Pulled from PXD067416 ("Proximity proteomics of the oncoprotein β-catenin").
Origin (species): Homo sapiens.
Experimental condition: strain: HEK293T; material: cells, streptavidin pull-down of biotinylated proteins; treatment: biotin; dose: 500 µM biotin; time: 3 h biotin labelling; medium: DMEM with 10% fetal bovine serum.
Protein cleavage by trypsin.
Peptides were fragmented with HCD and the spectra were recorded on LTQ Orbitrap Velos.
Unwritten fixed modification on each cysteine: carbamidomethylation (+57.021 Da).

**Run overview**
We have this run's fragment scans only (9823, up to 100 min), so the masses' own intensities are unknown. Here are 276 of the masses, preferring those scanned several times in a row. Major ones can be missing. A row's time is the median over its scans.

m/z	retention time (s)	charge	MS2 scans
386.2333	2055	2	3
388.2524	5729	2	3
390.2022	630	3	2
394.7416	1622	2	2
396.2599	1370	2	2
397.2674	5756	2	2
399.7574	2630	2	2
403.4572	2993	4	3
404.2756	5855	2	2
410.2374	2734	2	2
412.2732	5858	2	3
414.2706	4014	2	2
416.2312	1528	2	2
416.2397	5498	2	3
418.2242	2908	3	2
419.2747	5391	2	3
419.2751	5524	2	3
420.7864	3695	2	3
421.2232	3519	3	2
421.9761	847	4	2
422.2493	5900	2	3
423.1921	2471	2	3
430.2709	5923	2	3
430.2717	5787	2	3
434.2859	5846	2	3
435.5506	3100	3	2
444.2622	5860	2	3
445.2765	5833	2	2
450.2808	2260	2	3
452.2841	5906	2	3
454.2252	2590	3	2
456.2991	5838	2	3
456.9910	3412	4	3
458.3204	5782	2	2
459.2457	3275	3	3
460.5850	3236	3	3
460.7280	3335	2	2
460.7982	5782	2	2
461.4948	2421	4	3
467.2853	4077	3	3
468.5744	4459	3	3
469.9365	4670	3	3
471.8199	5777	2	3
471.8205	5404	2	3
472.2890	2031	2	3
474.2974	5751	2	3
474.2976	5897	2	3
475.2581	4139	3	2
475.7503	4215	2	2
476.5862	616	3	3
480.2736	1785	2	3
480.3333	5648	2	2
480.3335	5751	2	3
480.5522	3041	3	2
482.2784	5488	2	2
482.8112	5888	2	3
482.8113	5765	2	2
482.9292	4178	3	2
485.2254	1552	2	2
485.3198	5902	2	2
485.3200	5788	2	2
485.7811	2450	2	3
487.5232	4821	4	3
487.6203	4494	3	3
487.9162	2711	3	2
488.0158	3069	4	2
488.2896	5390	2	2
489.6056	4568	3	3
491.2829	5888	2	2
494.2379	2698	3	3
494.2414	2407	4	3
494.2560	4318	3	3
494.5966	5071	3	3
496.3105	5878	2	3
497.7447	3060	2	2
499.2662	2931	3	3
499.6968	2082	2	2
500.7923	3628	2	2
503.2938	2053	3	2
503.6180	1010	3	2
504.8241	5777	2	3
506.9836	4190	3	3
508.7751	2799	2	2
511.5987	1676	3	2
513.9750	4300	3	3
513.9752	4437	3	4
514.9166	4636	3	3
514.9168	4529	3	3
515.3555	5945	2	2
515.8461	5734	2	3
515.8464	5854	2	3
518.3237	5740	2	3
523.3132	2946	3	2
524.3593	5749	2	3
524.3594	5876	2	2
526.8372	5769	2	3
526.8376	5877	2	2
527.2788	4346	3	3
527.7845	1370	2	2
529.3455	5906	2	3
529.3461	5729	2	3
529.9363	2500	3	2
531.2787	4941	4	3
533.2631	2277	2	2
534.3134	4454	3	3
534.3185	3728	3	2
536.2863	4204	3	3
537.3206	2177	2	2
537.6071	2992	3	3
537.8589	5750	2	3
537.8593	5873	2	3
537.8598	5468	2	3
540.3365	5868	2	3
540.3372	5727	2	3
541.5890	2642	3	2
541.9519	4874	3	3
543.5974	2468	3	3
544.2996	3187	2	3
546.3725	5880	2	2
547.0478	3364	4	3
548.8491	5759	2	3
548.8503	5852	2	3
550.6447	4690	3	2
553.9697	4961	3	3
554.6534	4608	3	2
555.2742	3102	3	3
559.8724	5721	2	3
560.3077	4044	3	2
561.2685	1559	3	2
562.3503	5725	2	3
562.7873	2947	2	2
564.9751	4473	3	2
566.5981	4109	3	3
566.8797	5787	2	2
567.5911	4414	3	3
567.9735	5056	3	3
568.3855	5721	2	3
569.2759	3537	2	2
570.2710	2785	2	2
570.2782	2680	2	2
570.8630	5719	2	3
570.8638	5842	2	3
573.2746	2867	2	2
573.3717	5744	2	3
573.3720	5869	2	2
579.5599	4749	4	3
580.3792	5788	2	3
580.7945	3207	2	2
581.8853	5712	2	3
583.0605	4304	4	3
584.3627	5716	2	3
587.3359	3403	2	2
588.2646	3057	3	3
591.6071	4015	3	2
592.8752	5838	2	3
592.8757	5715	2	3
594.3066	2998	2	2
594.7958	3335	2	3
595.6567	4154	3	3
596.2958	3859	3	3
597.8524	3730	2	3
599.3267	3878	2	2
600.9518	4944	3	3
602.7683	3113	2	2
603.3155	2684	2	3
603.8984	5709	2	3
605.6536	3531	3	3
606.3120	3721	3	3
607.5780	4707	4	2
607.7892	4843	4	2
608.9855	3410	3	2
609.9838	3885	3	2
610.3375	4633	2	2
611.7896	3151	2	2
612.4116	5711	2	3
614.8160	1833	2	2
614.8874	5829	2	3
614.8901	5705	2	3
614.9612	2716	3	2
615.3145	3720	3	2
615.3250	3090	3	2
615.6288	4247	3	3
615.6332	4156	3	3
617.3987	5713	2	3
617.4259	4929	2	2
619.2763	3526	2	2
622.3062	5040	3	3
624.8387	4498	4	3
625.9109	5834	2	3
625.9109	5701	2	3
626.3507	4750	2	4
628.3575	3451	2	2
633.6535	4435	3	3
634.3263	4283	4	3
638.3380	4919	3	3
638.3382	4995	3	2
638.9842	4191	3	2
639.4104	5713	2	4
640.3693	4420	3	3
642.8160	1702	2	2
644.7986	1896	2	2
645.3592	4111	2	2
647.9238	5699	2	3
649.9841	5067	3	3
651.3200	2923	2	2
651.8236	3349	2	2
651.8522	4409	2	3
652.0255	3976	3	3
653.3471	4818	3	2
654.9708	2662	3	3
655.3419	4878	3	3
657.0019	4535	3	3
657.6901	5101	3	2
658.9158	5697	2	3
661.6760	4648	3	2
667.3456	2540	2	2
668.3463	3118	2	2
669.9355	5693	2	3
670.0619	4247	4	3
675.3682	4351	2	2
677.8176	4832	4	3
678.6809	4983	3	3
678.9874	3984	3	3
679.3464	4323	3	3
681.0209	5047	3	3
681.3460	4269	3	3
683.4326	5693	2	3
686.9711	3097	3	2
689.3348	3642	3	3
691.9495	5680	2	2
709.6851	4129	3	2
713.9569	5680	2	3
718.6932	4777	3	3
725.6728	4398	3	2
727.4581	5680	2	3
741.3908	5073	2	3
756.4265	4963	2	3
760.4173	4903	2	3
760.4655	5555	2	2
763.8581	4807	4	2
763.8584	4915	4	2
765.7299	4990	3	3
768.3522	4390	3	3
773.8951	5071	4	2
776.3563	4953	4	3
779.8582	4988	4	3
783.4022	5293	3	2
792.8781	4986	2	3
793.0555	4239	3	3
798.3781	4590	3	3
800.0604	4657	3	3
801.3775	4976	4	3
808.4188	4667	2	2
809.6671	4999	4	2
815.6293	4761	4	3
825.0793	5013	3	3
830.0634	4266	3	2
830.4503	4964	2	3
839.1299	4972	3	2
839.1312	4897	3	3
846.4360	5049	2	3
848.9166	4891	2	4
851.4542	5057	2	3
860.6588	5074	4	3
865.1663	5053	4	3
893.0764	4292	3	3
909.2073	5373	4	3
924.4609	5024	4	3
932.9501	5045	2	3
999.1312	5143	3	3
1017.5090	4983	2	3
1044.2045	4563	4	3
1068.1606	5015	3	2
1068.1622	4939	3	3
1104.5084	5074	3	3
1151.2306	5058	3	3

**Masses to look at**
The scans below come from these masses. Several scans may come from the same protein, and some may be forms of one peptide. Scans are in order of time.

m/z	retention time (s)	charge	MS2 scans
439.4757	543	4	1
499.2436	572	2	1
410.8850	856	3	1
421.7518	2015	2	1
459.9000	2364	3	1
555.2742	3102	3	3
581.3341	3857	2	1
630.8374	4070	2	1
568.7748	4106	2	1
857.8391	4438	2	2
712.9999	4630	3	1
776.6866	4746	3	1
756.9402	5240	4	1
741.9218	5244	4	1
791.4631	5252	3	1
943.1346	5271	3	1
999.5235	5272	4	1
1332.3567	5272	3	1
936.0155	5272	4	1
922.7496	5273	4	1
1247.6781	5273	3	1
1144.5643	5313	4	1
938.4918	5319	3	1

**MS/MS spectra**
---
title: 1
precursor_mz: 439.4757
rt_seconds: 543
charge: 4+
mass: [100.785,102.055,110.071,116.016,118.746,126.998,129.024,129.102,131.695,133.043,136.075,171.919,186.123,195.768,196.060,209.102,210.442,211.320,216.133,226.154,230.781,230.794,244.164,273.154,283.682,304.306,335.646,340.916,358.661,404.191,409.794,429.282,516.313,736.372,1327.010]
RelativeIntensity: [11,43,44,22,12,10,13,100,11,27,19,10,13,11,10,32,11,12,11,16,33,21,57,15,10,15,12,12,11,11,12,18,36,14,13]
Assigned peaks: {"y2": 244.164, "y4": 429.282, "y5": 516.313, "b2": 209.102, "b7": 736.372, "y1-H2O": 129.102, "y2-H2O": 226.154, "internal SGK": 273.154, "imm. E": 102.055, "imm. H": 110.071, "imm. C(cam)": 133.043}
Sequence: HALKNGDICETSGKPK
Confidence: strong
Other candidates: nothing close

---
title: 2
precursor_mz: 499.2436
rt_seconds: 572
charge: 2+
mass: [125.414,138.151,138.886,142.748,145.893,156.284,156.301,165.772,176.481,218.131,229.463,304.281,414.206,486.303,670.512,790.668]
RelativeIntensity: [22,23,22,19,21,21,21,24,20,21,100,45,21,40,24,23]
Assigned peaks: {"b3": 414.206}
Sequence: RQEENHGK
Confidence: weak
Other candidates: nothing close

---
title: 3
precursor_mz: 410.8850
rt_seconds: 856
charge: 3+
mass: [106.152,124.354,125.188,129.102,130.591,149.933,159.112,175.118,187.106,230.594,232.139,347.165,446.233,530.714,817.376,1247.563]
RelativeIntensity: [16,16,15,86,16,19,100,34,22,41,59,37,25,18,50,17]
Assigned peaks: {"y1": 175.118, "y2": 232.139, "y3": 347.165, "y4": 446.233, "y9": 817.376, "b2": 187.106, "a2": 159.112}
Sequence: SVVKGGAADVDGR
Confidence: very strong
Other candidates: nothing close

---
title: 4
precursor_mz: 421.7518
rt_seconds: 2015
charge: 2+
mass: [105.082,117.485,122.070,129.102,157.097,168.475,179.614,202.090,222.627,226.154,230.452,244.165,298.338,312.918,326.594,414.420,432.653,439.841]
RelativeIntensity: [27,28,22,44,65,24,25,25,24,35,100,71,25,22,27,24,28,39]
Assigned peaks: {"y2": 244.165, "b2": 157.097, "y2-H2O": 226.154, "a2": 129.102}
Sequence: VGLELSPK
Confidence: strong
Other candidates: nothing close

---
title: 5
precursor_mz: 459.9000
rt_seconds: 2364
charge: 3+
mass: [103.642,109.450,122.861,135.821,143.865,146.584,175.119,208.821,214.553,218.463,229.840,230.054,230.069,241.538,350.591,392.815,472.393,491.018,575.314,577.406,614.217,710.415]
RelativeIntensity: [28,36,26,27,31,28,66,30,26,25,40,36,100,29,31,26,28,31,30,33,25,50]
Assigned peaks: none
Sequence: none found

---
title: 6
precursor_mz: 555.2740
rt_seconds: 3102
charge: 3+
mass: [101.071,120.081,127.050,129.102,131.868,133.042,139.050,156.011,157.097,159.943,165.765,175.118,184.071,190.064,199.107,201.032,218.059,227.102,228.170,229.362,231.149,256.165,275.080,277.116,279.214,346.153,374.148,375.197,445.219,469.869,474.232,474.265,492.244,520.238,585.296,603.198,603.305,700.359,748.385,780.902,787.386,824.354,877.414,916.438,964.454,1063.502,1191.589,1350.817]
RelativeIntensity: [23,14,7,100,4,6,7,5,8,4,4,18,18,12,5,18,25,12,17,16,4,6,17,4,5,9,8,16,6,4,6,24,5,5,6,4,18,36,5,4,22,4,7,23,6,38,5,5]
Assigned peaks: {"y1": 175.118, "y3": 375.197, "y4": 474.265, "y5": 603.305, "y6": 700.359, "y7": 787.386, "y8": 916.438, "y9": 1063.502, "y10": 1191.589, "b2": 218.059, "b3": 275.080, "b4": 374.148, "b8": 877.414, "b9": 964.454, "y5-H2O": 585.296, "a2": 190.064, "a4": 346.153, "internal GV-CO": 129.102, "internal GV": 157.097, "internal PE-CO": 199.107, "internal PE": 227.102, "internal VK": 228.170, "internal GVV": 256.165, "internal FE": 277.116, "internal KFES": 492.244, "imm. F": 120.081, "imm. C(cam)": 133.042}
Sequence: GCGVVKFESPEVAER
Confidence: very strong
Other candidates: nothing close

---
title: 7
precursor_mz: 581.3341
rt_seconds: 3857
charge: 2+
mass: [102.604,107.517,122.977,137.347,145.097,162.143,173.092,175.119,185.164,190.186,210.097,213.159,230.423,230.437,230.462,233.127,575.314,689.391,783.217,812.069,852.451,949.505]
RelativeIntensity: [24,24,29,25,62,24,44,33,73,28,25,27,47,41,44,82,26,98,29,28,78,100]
Assigned peaks: {"y1": 175.119, "y6": 689.391, "y7": 852.451, "y8": 949.505, "b2": 213.159, "a2": 185.164}
Sequence: VLPYSNITVR
Confidence: strong
Other candidates: nothing close

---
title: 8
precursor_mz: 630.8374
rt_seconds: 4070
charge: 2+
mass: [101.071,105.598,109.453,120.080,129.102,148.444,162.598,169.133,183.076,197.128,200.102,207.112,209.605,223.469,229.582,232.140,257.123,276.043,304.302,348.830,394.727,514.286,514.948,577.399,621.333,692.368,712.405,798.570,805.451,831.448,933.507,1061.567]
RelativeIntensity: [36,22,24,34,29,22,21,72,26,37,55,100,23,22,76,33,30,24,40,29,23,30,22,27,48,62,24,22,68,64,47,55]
Assigned peaks: {"y2": 232.140, "y5": 621.333, "y6": 692.368, "y7": 805.451, "y8": 933.507, "y9": 1061.567, "b2": 200.102, "b2-NH3": 183.076, "imm. Q": 101.071, "imm. F": 120.080}
Sequence: AQQQLAFLEGR
Confidence: very strong
Other candidates: nothing close

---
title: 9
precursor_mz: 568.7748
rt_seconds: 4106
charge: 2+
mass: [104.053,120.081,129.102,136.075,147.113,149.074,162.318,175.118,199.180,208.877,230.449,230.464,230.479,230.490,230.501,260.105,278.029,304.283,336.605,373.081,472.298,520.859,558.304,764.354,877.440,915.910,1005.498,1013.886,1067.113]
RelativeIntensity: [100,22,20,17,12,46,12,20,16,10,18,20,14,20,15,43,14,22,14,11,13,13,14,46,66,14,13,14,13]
Assigned peaks: {"y1": 175.118, "y6": 764.354, "y7": 877.440, "y8": 1005.498, "b2": 260.105, "imm. M": 104.053}
Sequence: MQLSEIMER
Confidence: strong
Other candidates: nothing close

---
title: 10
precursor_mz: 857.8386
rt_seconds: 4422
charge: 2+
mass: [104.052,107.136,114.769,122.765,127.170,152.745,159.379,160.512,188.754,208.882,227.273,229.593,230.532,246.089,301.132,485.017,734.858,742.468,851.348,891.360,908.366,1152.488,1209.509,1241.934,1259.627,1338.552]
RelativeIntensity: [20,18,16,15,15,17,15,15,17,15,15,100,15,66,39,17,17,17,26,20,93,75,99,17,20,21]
Assigned peaks: {"y8": 851.348, "y9": 908.366, "y11": 1152.488, "y12": 1209.509, "y13": 1338.552, "b3": 246.089, "imm. M": 104.052}
Sequence: MGGMEGPFGGGMENMGR
Confidence: strong
Other candidates: nothing close

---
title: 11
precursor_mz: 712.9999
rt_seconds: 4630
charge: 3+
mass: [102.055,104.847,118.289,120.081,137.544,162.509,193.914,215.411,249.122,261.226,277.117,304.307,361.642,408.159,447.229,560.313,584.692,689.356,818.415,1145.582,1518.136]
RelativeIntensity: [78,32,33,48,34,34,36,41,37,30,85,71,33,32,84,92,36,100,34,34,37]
Assigned peaks: {"y4": 447.229, "y5": 560.313, "y6": 689.356, "b2": 277.117, "b3": 408.159, "a2": 249.122, "imm. E": 102.055, "imm. F": 120.081}
Sequence: FEMLNAELEENQELANSR
Confidence: strong
Other candidates: nothing close

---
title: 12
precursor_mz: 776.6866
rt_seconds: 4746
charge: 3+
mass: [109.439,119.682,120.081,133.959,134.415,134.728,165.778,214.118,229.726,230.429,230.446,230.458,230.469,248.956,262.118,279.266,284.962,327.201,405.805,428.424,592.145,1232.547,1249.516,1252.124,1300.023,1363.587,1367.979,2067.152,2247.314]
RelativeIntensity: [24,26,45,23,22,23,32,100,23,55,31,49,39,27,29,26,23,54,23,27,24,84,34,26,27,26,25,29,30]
Assigned peaks: {"y10": 1232.547, "y11": 1363.587, "b2": 214.118, "b3": 327.201, "imm. F": 120.081}
Sequence: VNIVFNYDMPEDSDTYLHR
Confidence: weak
Other candidates: nothing close

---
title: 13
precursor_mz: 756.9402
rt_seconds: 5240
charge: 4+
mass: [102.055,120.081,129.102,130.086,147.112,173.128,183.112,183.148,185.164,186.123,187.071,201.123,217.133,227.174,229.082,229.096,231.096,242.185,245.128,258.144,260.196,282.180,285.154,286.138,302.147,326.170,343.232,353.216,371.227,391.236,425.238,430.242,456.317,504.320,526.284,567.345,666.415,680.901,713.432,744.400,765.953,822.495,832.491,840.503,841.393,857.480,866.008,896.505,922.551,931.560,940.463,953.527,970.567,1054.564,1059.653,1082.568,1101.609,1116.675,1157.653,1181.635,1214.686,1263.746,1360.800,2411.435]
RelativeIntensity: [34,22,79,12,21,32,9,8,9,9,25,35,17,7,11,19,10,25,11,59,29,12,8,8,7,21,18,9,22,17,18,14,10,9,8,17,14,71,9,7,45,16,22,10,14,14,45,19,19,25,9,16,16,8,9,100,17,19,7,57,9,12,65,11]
Assigned peaks: {"y1": 147.112, "y2": 260.196, "y3": 391.236, "y4": 504.320, "y7": 832.491, "y8": 931.560, "y9": 1059.653, "y10": 1116.675, "y11": 1263.746, "y12": 1360.800, "y12²⁺": 680.901, "y14²⁺": 765.953, "y15²⁺": 822.495, "y16²⁺": 866.008, "y17²⁺": 922.551, "b2": 242.185, "b5": 567.345, "b6": 666.415, "b8": 896.505, "b9": 953.527, "b10": 1082.568, "b11": 1181.635, "y1-H2O": 129.102, "y1-NH3": 130.086, "internal VT-CO": 173.128, "internal VT-H2O": 183.112, "internal GK": 186.123, "internal EG": 187.071, "internal VT": 201.123, "internal PF-CO": 217.133, "internal LL": 227.174, "internal TE": 231.096, "internal PF": 245.128, "internal SLG": 258.144, "internal GEV": 286.138, "internal PFG": 302.147, "internal PID": 326.170, "internal ISLG": 371.227, "internal PIDV": 425.238, "internal PFGK": 430.242, "internal PIDVT": 526.284, "imm. E": 102.055, "imm. F": 120.081}
Sequence: KLPIDVTEGEVISLGLPFGKVTNLLMLK
Confidence: very strong
Other candidates: nothing close

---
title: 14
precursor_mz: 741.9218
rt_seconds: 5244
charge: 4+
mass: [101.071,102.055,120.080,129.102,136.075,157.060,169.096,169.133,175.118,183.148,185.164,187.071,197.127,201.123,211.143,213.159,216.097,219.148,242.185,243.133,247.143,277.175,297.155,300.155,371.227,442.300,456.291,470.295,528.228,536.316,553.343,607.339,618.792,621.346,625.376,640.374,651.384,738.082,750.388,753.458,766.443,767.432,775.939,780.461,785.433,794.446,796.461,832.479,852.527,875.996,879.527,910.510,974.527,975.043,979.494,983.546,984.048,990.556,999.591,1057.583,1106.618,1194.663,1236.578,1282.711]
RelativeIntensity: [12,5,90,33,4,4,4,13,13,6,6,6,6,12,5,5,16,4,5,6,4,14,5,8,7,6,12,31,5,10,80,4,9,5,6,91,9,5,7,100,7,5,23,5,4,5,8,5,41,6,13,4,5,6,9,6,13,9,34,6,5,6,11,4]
Assigned peaks: {"y1": 175.118, "y4": 456.291, "y5": 553.343, "y5²⁺": 277.175, "y6": 640.374, "y7": 753.458, "y8": 852.527, "y9": 999.591, "b2": 242.185, "b3": 371.227, "b4": 470.295, "b7": 766.443, "b8": 879.527, "b11²⁺": 625.376, "b14²⁺": 775.939, "b15²⁺": 832.479, "b16²⁺": 875.996, "b18²⁺": 983.546, "b20²⁺": 1106.618, "b20³⁺": 738.082, "y5-NH3": 536.316, "b14-NH3²⁺": 767.432, "b17-H2O²⁺": 910.510, "a4": 442.300, "internal PA": 169.096, "internal VP-CO": 169.133, "internal LV-CO": 185.164, "internal VP": 197.127, "internal LS": 201.123, "internal LV": 213.159, "internal SQ": 216.097, "internal FV-CO": 219.148, "internal IE": 243.133, "internal FV": 247.143, "internal PAQ": 297.155, "imm. Q": 101.071, "imm. E": 102.055, "imm. F": 120.080, "b18²⁺ M+1": 984.048}
Sequence: KIEVPAQLKELVSDLSSQFVISPPALR
Confidence: very strong
Other candidates: nothing close

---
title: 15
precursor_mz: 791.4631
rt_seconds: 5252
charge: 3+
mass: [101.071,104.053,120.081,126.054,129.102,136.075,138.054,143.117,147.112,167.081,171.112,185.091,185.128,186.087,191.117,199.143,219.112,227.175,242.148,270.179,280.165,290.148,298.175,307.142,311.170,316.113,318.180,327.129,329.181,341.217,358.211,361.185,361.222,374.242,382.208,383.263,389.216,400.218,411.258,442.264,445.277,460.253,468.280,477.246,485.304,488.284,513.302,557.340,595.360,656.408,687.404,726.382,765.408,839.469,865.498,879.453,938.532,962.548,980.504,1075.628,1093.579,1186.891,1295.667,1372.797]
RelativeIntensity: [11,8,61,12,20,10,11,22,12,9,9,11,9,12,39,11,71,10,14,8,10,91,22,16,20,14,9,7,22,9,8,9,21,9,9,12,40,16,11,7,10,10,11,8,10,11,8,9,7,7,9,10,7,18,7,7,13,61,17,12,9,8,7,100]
Assigned peaks: {"y1": 147.112, "y2": 307.142, "y4": 477.246, "y7": 865.498, "y8": 962.548, "y9": 1075.628, "y12": 1372.797, "b2": 219.112, "b3": 290.148, "b4": 389.216, "b5": 488.284, "y1-H2O": 129.102, "a2": 191.117, "a4": 361.222, "internal AV-CO": 143.117, "internal PS-H2O": 167.081, "internal AV": 171.112, "internal PS": 185.091, "internal AL": 185.128, "internal VV": 199.143, "internal LL": 227.175, "internal ALG": 242.148, "internal AVV": 270.179, "internal IPS-H2O": 280.165, "internal IPS": 298.175, "internal FAV": 318.180, "internal VASA": 329.181, "internal AVVA": 341.217, "internal LPF": 358.211, "internal IPSL": 411.258, "internal PFLKA": 557.340, "internal PFLKAV": 656.408, "imm. F": 120.081}
Sequence: AFAVVASALGIPSLLPFLKAVCK
Confidence: very strong
Other candidates: nothing close

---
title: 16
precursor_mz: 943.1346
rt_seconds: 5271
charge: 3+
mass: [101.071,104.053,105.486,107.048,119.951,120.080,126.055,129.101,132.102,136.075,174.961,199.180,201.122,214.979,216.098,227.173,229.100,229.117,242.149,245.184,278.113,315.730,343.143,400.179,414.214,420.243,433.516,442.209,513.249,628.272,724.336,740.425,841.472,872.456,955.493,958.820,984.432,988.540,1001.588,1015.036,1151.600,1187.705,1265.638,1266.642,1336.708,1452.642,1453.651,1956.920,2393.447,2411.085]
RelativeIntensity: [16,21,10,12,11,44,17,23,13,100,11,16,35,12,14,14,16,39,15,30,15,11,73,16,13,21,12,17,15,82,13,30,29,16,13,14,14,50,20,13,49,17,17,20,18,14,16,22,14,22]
Assigned peaks: {"y1": 132.102, "y2": 245.184, "y8": 872.456, "b2": 227.173, "b6": 740.425, "b7": 841.472, "b8": 988.540, "b9": 1151.600, "b10": 1265.638, "a2": 199.180, "internal PMN": 343.143, "internal NVAD": 400.179, "internal PMNV": 442.209, "internal PMNVA": 513.249, "internal PMNVAD": 628.272, "imm. M": 104.053, "imm. F": 120.080, "imm. Y": 136.075, "b10 M+1": 1266.642}
Sequence: ILRDIETFYNTTVEEMPMNVADLI
Confidence: strong
Other candidates: nothing close

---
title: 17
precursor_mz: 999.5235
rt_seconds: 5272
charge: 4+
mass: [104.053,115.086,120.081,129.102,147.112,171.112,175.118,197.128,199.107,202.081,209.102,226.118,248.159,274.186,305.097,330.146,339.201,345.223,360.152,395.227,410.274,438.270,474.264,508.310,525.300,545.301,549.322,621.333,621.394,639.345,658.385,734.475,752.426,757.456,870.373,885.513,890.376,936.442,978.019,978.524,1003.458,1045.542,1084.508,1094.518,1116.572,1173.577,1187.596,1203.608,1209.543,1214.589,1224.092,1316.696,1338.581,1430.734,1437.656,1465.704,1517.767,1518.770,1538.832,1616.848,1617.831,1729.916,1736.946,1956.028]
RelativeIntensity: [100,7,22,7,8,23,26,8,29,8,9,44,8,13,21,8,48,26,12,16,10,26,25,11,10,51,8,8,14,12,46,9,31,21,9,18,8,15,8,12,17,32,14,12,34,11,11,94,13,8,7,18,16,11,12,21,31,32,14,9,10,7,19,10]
Assigned peaks: {"y1": 175.118, "y2": 274.186, "y3": 345.223, "y4": 474.264, "y5": 545.301, "y6": 658.385, "y7": 757.456, "y8": 885.513, "y9": 1045.542, "y10": 1116.572, "y11": 1203.608, "y12": 1316.696, "y13": 1430.734, "y14": 1517.767, "y15": 1616.848, "y16": 1729.916, "y18²⁺": 978.019, "b2": 305.097, "b11-H2O²⁺": 639.345, "internal GI": 171.112, "internal PV": 197.128, "internal PT": 199.107, "internal SN": 202.081, "internal PQ": 226.118, "internal MPT": 330.146, "internal IPQ": 339.201, "internal SSQG": 360.152, "internal PTPV": 395.227, "internal PQLV": 438.270, "internal PTPVI": 508.310, "internal PQLVS": 525.300, "internal PTPVIL": 621.394, "imm. M": 104.053, "y18²⁺ M+1": 978.524, "y14 M+1": 1518.770}
Sequence: (ac)-MMPTPVILLKEGTDSSQGIPQLVSNISACQVIAEAVR
Confidence: very strong
Other candidates: nothing close
Probable co-eluting peptide: AHFNLDESGVLSLDRVESVFETLVEDSAEEESTLTK/4 at m/z 999.74, with y1 147.112, b2 209.102, y2 248.159, y5 549.322, y8 936.442, y10 1094.518, y11 1209.543, y12 1338.581, y13 1437.656

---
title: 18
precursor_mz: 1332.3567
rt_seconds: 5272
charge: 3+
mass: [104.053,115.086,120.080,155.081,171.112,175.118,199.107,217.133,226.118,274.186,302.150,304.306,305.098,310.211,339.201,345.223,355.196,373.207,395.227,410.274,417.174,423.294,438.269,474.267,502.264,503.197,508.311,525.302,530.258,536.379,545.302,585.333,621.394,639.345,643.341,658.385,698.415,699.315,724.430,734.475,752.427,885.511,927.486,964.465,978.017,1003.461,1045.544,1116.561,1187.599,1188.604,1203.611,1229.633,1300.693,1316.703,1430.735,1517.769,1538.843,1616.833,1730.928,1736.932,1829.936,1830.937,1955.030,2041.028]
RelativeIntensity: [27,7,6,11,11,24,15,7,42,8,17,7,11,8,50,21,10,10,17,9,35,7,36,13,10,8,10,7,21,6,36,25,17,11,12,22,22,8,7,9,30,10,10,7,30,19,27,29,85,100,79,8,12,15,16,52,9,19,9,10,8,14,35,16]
The same neutral mass as scan 17, at another charge and at about the same time. Shared peaks include that scan's y8, y9, y11, y12, y13, y14, y15 and y18²⁺.
Assigned peaks: {"y1": 175.118, "y2": 274.186, "y3": 345.223, "y4": 474.267, "y5": 545.302, "y6": 658.385, "y8": 885.511, "y9": 1045.544, "y11": 1203.611, "y12": 1316.703, "y13": 1430.735, "y14": 1517.769, "y15": 1616.833, "y18": 1955.030, "y18²⁺": 978.017, "b2": 305.098, "b4": 503.197, "b6": 699.315, "b19": 2041.028, "b11-H2O²⁺": 639.345, "internal GI": 171.112, "internal PT": 199.107, "internal PQ": 226.118, "internal PVI": 310.211, "internal IPQ": 339.201, "internal PTPV": 395.227, "internal PVIL": 423.294, "internal PQLV": 438.269, "internal PTPVI": 508.311, "internal PQLVS": 525.302, "internal PVILL": 536.379, "internal PTPVIL": 621.394, "imm. M": 104.053}
Sequence: (ac)-MMPTPVILLKEGTDSSQGIPQLVSNISACQVIAEAVR
Confidence: very strong
Other candidates: nothing close
Probable co-eluting peptide: TLSAISSSTDPTSYDGFGPFMPGFDIIPYNDLPALER/3 at m/z 1331.30, with b4 373.207, y5 585.333, y6 698.415, y8 927.486, y10 1187.599, y16 1829.936

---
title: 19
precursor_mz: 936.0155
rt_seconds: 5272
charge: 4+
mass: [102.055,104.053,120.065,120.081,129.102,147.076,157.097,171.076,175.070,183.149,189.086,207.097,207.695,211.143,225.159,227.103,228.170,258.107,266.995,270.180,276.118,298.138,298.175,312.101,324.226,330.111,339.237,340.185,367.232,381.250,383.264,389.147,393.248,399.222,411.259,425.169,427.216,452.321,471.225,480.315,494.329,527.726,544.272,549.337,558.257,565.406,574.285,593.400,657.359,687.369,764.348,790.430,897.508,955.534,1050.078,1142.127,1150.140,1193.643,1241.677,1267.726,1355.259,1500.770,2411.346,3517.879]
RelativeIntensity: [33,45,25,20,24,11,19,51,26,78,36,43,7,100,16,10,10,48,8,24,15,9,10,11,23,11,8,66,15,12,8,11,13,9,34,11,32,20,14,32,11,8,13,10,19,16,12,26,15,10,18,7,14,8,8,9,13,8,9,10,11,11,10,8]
Assigned peaks: {"y1": 120.065, "y2": 207.097, "y4": 425.169, "y7": 764.348, "b2": 157.097, "b3": 270.180, "b4": 367.232, "b5": 480.315, "b6": 593.400, "y1-H2O": 102.055, "y2-H2O": 189.086, "y3-H2O": 276.118, "a2": 129.102, "a4": 339.237, "a5": 452.321, "a6": 565.406, "internal PEA": 298.138, "internal LSP": 298.175, "internal LPL": 324.226, "internal PLE": 340.185, "internal GLPL": 381.250, "internal PLLS": 411.259, "internal LSPE": 427.216, "internal PLEM": 471.225, "internal PEAFV": 544.272, "internal PLEMS": 558.257, "internal PEAFVL": 657.359, "imm. M": 104.053, "imm. F": 120.081}
Sequence: VGLPLLSPEFLLTGVLKQEAKPEAFVLSPLEMSST
Confidence: strong
Other candidates: nothing close

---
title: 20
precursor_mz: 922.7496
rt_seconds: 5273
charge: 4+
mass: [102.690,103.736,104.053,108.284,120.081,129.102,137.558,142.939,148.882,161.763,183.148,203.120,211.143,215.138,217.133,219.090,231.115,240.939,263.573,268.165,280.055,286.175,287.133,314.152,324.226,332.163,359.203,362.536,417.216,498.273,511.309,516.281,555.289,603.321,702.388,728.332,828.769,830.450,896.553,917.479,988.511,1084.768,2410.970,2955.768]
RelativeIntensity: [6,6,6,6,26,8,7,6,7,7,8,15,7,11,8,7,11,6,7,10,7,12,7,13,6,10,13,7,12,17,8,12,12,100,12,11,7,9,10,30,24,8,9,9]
Assigned peaks: {"y3": 359.203, "y5": 603.321, "y6": 702.388, "y7": 830.450, "y8": 917.479, "y9": 988.511, "b2": 231.115, "b3": 332.163, "b5": 516.281, "b3-H2O": 314.152, "b5-H2O": 498.273, "a2": 203.120, "internal PL-CO": 183.148, "internal PL": 211.143, "internal TI": 215.138, "internal PGL": 268.165, "internal TIA": 286.175, "internal ASQ": 287.133, "internal PLL": 324.226, "internal MTIA": 417.216, "internal PEKVCN": 728.332, "imm. M": 104.053, "imm. F": 120.081}
Sequence: VMTIAPGLFGTPLLTSLPEKVCNFLASQVPFPSR
Confidence: strong
Other candidates: nothing close

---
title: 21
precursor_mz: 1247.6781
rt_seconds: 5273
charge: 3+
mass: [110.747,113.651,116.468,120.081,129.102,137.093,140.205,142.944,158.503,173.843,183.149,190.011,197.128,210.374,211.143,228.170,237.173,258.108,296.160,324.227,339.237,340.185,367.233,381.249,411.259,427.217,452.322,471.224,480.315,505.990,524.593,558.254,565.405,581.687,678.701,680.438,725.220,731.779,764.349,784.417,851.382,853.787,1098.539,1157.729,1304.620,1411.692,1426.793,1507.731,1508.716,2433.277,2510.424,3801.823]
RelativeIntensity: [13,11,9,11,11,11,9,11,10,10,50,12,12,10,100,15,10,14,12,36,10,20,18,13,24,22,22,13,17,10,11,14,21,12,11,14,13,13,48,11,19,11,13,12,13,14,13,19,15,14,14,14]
The same neutral mass as scan 19, at another charge and at about the same time. Recurring here: scan 19's b4, b5 and y7.
Assigned peaks: {"y7": 764.349, "y8": 851.382, "y14": 1507.731, "b4": 367.233, "b5": 480.315, "b7": 680.438, "a2": 129.102, "a4": 339.237, "a5": 452.322, "imm. F": 120.081}
Sequence: VGLPLLSPEFLLTGVLKQEAKPEAFVLSPLEMSST
Confidence: weak
Other candidates: nothing close

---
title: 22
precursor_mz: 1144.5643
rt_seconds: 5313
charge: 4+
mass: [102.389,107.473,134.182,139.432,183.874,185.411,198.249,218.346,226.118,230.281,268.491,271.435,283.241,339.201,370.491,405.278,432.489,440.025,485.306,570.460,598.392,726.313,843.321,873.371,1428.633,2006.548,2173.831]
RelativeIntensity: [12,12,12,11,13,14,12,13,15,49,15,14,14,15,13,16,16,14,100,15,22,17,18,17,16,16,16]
Assigned peaks: {"y4": 485.306, "y5": 598.392, "b7": 726.313, "b13": 1428.633, "internal LPQ": 339.201}
Sequence: MPDVPDAFPELSELSVSQLTDMNEQEEVLLEQFLTLPQLK as its M+2 isotope
Confidence: very weak
Other candidates: MPDVPDAFPELSELSVSQLTDMN(deam)EQEEVLLEQFLTLPQLK as its M+1 isotope (very weak)

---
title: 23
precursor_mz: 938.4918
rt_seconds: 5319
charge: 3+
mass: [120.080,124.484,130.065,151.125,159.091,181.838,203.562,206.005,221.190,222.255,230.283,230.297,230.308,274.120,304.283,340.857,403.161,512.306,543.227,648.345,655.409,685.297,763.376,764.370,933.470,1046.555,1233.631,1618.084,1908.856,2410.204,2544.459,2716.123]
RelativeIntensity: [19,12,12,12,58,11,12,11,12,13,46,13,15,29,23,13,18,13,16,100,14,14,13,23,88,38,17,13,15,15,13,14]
Assigned peaks: {"y5": 648.345, "y6": 763.376, "y8": 933.470, "y9": 1046.555, "b2": 274.120, "b3": 403.161, "imm. F": 120.080, "imm. W": 159.091}
Sequence: ICEPIDGIDAVLIATWLGLDPTQFR
Confidence: strong
Other candidates: nothing close

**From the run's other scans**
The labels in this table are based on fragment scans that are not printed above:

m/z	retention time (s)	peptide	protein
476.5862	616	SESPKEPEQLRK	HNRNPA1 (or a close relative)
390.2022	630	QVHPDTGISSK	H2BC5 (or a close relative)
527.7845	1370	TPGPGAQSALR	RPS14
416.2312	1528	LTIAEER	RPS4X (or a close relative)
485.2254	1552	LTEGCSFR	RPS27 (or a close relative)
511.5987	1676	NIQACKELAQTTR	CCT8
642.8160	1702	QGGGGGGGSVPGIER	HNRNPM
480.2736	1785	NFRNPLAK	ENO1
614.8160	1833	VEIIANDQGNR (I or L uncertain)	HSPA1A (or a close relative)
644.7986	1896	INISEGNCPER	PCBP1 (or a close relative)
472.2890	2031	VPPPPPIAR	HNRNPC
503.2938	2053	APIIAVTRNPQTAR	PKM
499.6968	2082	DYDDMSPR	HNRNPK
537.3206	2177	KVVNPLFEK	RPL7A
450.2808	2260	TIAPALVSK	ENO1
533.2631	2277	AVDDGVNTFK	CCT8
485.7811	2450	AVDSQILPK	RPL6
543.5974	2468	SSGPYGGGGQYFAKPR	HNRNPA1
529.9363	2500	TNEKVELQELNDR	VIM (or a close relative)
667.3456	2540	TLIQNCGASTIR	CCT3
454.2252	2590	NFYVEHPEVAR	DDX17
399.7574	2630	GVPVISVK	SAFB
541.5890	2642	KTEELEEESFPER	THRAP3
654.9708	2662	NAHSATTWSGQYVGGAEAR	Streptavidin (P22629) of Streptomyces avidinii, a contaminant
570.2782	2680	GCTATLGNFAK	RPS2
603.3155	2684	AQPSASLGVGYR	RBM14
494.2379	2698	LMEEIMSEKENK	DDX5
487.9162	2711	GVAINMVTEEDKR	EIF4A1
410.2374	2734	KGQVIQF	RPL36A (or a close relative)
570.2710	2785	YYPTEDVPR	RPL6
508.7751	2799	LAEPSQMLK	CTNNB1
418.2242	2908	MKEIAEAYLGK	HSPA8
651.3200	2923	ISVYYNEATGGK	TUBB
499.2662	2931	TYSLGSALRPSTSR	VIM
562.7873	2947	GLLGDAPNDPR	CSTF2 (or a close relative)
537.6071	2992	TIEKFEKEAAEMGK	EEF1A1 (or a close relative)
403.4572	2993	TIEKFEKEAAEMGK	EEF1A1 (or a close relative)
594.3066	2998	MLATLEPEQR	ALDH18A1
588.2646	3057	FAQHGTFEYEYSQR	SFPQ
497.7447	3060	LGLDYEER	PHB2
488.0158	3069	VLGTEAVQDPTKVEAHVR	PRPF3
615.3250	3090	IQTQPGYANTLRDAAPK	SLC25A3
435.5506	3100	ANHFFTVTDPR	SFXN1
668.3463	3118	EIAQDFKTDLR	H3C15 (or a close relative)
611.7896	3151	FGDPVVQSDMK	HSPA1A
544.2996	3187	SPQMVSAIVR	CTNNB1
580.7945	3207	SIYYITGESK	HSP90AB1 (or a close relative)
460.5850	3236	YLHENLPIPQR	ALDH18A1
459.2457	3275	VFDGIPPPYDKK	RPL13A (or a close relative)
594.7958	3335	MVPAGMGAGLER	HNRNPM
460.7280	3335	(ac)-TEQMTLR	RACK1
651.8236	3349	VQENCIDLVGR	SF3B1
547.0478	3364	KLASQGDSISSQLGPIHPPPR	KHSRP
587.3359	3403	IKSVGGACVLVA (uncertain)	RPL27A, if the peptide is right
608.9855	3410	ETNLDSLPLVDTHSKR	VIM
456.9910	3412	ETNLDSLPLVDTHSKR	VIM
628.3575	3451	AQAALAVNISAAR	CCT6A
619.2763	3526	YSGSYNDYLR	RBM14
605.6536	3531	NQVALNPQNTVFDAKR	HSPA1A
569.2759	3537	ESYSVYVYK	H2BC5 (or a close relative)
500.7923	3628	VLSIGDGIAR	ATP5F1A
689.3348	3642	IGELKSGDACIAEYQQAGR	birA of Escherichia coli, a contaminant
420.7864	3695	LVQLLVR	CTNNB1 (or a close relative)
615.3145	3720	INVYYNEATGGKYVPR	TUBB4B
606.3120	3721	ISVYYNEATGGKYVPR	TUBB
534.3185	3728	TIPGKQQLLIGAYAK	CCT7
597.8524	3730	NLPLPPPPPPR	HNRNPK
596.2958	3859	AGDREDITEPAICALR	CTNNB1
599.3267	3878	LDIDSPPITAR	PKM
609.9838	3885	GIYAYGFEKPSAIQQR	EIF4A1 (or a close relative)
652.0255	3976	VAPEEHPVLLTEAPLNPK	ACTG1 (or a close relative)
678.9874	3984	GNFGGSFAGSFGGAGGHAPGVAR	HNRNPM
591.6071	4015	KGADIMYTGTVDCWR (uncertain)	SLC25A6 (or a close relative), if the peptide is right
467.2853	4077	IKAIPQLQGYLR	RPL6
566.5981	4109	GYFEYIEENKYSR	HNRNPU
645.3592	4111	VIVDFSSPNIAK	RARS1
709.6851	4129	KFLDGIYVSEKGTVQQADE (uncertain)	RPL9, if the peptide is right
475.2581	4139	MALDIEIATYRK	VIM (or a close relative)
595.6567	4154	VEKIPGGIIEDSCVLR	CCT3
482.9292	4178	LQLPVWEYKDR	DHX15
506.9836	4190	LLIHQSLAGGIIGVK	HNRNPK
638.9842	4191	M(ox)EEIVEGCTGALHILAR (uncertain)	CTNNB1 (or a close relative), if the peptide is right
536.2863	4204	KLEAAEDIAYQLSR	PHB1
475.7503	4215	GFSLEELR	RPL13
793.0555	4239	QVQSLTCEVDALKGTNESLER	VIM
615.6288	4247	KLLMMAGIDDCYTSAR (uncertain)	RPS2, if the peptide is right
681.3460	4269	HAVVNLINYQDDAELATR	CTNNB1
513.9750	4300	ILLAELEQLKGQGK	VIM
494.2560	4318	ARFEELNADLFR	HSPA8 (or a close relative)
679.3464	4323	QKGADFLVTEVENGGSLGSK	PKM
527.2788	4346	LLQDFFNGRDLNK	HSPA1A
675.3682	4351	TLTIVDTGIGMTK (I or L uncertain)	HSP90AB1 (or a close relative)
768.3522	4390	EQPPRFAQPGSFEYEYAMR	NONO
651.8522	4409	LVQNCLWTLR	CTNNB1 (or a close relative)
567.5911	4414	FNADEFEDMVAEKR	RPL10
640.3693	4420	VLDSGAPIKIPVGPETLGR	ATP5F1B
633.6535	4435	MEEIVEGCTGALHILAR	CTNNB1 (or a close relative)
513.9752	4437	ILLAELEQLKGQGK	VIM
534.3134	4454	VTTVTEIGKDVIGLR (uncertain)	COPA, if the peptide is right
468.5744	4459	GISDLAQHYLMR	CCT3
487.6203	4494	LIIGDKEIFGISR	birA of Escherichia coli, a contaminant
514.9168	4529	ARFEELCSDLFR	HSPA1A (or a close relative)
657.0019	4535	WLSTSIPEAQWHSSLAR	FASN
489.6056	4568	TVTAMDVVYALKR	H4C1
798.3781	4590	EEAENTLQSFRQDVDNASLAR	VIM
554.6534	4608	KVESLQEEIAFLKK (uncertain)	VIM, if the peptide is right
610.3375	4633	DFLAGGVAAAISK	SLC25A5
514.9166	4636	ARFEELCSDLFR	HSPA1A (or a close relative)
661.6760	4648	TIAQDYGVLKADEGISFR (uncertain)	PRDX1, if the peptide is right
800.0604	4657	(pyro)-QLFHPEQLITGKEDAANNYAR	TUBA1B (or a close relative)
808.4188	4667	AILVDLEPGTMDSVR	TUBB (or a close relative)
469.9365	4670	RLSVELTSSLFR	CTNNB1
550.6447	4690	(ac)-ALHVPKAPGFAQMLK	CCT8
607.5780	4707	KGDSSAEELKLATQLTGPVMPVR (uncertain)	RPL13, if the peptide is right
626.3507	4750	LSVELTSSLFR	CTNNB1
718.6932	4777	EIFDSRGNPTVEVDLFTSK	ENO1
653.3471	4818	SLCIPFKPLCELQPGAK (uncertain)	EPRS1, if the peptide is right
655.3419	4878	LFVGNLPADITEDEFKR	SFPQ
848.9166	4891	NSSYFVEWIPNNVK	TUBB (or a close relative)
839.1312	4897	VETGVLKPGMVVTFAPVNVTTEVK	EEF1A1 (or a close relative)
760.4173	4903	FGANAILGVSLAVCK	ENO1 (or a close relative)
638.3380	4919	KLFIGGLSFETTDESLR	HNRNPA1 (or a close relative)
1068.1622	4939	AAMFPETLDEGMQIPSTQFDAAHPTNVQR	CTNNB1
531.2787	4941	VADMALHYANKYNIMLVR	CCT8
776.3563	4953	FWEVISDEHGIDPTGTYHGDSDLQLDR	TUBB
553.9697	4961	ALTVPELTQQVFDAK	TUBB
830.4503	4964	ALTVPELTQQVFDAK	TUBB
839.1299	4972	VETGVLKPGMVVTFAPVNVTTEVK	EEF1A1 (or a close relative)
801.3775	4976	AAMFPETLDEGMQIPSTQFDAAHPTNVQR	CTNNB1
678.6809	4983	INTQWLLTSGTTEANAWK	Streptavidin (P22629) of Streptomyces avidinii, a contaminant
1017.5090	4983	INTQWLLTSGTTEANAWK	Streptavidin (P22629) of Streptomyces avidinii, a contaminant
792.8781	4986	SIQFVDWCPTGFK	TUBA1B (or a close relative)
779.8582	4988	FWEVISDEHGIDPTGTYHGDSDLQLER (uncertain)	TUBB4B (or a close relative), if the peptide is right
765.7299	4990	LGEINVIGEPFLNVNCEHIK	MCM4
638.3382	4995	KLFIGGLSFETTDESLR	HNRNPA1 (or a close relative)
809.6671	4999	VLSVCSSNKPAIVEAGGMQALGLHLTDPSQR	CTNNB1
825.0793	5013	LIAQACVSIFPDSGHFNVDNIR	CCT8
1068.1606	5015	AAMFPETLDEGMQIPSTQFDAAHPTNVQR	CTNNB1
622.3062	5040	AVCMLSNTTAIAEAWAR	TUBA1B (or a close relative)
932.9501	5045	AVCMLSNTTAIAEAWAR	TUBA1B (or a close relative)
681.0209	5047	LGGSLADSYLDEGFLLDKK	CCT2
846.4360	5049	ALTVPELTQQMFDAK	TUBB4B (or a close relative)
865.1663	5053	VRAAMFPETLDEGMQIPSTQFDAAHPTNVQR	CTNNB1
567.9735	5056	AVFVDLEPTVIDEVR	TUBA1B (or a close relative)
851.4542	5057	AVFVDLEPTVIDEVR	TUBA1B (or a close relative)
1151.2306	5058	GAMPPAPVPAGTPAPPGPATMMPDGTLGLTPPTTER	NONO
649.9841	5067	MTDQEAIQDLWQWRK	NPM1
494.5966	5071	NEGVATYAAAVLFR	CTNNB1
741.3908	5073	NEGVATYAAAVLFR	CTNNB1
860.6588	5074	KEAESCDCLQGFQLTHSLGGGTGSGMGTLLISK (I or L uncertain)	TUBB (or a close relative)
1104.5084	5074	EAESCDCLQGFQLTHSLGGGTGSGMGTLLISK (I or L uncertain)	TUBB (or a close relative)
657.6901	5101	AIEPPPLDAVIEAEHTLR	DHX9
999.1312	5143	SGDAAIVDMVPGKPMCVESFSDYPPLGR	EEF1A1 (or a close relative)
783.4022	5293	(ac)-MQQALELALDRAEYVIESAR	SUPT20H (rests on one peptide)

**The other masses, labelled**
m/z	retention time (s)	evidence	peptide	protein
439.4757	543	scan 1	HALKNGDICETSGKPK	SMN1
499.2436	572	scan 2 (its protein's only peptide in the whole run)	RQEENHGK (uncertain)	ANKMY2, if the peptide is right (rests on one peptide)
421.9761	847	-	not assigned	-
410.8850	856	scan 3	SVVKGGAADVDGR	AFDN
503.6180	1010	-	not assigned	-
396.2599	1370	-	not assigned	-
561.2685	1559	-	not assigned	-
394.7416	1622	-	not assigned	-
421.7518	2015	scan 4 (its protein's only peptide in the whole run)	VGLELSPK	SETD6 (rests on one peptide)
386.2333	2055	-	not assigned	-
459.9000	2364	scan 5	not assigned	-
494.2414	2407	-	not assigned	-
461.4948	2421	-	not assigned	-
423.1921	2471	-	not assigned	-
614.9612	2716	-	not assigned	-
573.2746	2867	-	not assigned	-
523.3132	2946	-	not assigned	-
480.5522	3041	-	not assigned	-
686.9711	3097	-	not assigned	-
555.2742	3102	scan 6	GCGVVKFESPEVAER	HNRNPM
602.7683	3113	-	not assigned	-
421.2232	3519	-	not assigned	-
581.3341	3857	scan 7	VLPYSNITVR	SPEN
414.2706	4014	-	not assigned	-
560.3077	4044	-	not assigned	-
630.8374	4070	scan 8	AQQQLAFLEGR	CC2D1A
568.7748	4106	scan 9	MQLSEIMER	NOP14
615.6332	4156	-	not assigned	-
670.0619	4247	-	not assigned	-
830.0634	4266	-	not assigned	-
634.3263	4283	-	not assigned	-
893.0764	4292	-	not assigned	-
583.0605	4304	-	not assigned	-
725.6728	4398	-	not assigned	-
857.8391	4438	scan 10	MGGMEGPFGGGMENMGR	HNRNPM
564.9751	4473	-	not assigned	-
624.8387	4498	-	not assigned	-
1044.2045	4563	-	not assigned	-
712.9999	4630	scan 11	FEMLNAELEENQELANSR	RNF40
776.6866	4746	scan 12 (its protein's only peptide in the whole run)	VNIVFNYDMPEDSDTYLHR (uncertain)	DDX39A, if the peptide is right (rests on one peptide)
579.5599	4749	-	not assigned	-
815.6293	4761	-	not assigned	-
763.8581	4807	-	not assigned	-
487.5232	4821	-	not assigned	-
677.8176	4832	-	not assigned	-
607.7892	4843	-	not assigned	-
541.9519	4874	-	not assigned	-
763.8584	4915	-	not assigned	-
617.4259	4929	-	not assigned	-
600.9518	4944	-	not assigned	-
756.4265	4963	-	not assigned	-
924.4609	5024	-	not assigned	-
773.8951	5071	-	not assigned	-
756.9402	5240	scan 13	KLPIDVTEGEVISLGLPFGKVTNLLMLK	PTBP1
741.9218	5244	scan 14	KIEVPAQLKELVSDLSSQFVISPPALR	AHCTF1
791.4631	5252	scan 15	AFAVVASALGIPSLLPFLKAVCK	SF3B1
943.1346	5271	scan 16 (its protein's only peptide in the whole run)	ILRDIETFYNTTVEEMPMNVADLI	EIF4A2 (rests on one peptide)
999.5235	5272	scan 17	(ac)-MMPTPVILLKEGTDSSQGIPQLVSNISACQVIAEAVR	CCT7
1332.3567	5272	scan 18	(ac)-MMPTPVILLKEGTDSSQGIPQLVSNISACQVIAEAVR	CCT7
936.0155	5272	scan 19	VGLPLLSPEFLLTGVLKQEAKPEAFVLSPLEMSST	MDC1
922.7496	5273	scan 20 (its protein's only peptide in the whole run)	VMTIAPGLFGTPLLTSLPEKVCNFLASQVPFPSR	HSD17B10 (rests on one peptide)
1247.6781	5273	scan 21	VGLPLLSPEFLLTGVLKQEAKPEAFVLSPLEMSST (uncertain)	MDC1, if the peptide is right
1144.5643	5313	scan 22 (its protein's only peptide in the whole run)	MPDVPDAFPELSELSVSQLTDMNEQEEVLLEQFLTLPQLK as its M+2 isotope (only a guess)	VPS37A, if the peptide is right (rests on one peptide)
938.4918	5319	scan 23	ICEPIDGIDAVLIATWLGLDPTQFR	POLA1
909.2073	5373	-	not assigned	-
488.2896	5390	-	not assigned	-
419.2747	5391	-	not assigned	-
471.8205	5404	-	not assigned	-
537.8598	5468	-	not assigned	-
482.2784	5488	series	probably a PEG-type polymer or detergent, in a series 44.026 Da apart in neutral mass	-
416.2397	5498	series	probably a PEG-type polymer or detergent, in a series 44.026 Da apart in neutral mass	-
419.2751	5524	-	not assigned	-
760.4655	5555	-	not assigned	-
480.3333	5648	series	probably a PEG-type polymer or detergent, in a series 44.026 Da apart in neutral mass	-
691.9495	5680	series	probably a PEG-type polymer or detergent, in a series 44.026 Da apart in neutral mass	-
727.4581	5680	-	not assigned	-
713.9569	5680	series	probably a PEG-type polymer or detergent, in a series 44.026 Da apart in neutral mass	-
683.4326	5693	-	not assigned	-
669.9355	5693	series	probably a PEG-type polymer or detergent, in a series 44.026 Da apart in neutral mass	-
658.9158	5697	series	probably a PEG-type polymer or detergent, in a series 44.026 Da apart in neutral mass	-
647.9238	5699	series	probably a PEG-type polymer or detergent, in a series 44.026 Da apart in neutral mass	-
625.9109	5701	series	probably a PEG-type polymer or detergent, in a series 44.026 Da apart in neutral mass	-
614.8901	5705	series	probably a PEG-type polymer or detergent, in a series 44.026 Da apart in neutral mass	-
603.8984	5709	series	probably a PEG-type polymer or detergent, in a series 44.026 Da apart in neutral mass	-
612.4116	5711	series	probably a PEG-type polymer or detergent, in a series 44.026 Da apart in neutral mass	-
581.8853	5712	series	probably a PEG-type polymer or detergent, in a series 44.026 Da apart in neutral mass	-
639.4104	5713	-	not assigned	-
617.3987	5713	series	probably a PEG-type polymer or detergent, in a series 44.026 Da apart in neutral mass	-
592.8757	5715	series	probably a PEG-type polymer or detergent, in a series 44.026 Da apart in neutral mass	-
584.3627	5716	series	probably a PEG-type polymer or detergent, in a series 44.026 Da apart in neutral mass	-
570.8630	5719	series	probably a PEG-type polymer or detergent, in a series 44.026 Da apart in neutral mass	-
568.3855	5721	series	probably a PEG-type polymer or detergent, in a series 44.026 Da apart in neutral mass	-
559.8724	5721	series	probably a PEG-type polymer or detergent, in a series 44.026 Da apart in neutral mass	-
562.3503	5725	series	probably a PEG-type polymer or detergent, in a series 44.026 Da apart in neutral mass	-
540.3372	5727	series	probably a PEG-type polymer or detergent, in a series 44.026 Da apart in neutral mass	-
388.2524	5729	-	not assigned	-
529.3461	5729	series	probably a PEG-type polymer or detergent, in a series 44.026 Da apart in neutral mass	-
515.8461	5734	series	probably a PEG-type polymer or detergent, in a series 44.026 Da apart in neutral mass	-
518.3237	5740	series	probably a PEG-type polymer or detergent, in a series 44.026 Da apart in neutral mass	-
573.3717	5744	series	probably a PEG-type polymer or detergent, in a series 44.026 Da apart in neutral mass	-
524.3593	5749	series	probably a PEG-type polymer or detergent, in a series 44.026 Da apart in neutral mass	-
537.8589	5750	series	probably a PEG-type polymer or detergent, in a series 44.026 Da apart in neutral mass	-
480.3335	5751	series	probably a PEG-type polymer or detergent, in a series 44.026 Da apart in neutral mass	-
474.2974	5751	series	probably a PEG-type polymer or detergent, in a series 44.026 Da apart in neutral mass	-
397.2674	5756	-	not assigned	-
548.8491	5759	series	probably a PEG-type polymer or detergent, in a series 44.026 Da apart in neutral mass	-
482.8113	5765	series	probably a PEG-type polymer or detergent, in a series 44.026 Da apart in neutral mass	-
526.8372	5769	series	probably a PEG-type polymer or detergent, in a series 44.026 Da apart in neutral mass	-
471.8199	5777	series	probably a PEG-type polymer or detergent, in a series 44.026 Da apart in neutral mass	-
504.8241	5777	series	probably a PEG-type polymer or detergent, in a series 44.026 Da apart in neutral mass	-
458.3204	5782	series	probably a PEG-type polymer or detergent, in a series 44.026 Da apart in neutral mass	-
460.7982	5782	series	probably a PEG-type polymer or detergent, in a series 44.026 Da apart in neutral mass	-
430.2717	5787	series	probably a PEG-type polymer or detergent, in a series 44.026 Da apart in neutral mass	-
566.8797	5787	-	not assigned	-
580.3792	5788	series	probably a PEG-type polymer or detergent, in a series 44.026 Da apart in neutral mass	-
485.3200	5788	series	probably a PEG-type polymer or detergent, in a series 44.026 Da apart in neutral mass	-
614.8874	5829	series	probably a PEG-type polymer or detergent, in a series 44.026 Da apart in neutral mass	-
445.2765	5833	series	probably a PEG-type polymer or detergent, in a series 44.026 Da apart in neutral mass	-
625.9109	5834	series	probably a PEG-type polymer or detergent, in a series 44.026 Da apart in neutral mass	-
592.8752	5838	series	probably a PEG-type polymer or detergent, in a series 44.026 Da apart in neutral mass	-
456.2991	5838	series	probably a PEG-type polymer or detergent, in a series 44.026 Da apart in neutral mass	-
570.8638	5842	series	probably a PEG-type polymer or detergent, in a series 44.026 Da apart in neutral mass	-
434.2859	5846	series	probably a PEG-type polymer or detergent, in a series 44.026 Da apart in neutral mass	-
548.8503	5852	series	probably a PEG-type polymer or detergent, in a series 44.026 Da apart in neutral mass	-
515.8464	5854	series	probably a PEG-type polymer or detergent, in a series 44.026 Da apart in neutral mass	-
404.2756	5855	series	probably a PEG-type polymer or detergent, in a series 44.026 Da apart in neutral mass	-
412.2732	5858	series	probably a PEG-type polymer or detergent, in a series 44.026 Da apart in neutral mass	-
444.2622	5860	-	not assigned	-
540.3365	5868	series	probably a PEG-type polymer or detergent, in a series 44.026 Da apart in neutral mass	-
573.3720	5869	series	probably a PEG-type polymer or detergent, in a series 44.026 Da apart in neutral mass	-
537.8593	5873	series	probably a PEG-type polymer or detergent, in a series 44.026 Da apart in neutral mass	-
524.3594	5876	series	probably a PEG-type polymer or detergent, in a series 44.026 Da apart in neutral mass	-
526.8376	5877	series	probably a PEG-type polymer or detergent, in a series 44.026 Da apart in neutral mass	-
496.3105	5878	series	probably a PEG-type polymer or detergent, in a series 44.026 Da apart in neutral mass	-
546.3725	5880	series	probably a PEG-type polymer or detergent, in a series 44.026 Da apart in neutral mass	-
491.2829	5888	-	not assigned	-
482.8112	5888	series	probably a PEG-type polymer or detergent, in a series 44.026 Da apart in neutral mass	-
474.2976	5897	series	probably a PEG-type polymer or detergent, in a series 44.026 Da apart in neutral mass	-
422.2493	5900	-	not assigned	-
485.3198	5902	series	probably a PEG-type polymer or detergent, in a series 44.026 Da apart in neutral mass	-
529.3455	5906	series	probably a PEG-type polymer or detergent, in a series 44.026 Da apart in neutral mass	-
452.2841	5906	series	probably a PEG-type polymer or detergent, in a series 44.026 Da apart in neutral mass	-
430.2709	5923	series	probably a PEG-type polymer or detergent, in a series 44.026 Da apart in neutral mass	-
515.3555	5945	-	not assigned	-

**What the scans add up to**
- Scans 6 and 10: 2 peptides of Heterogeneous nuclear ribonucleoprotein M (HNRNPM, P52272). These scans cover residues 346-362 and 693-707 of its 730 residues.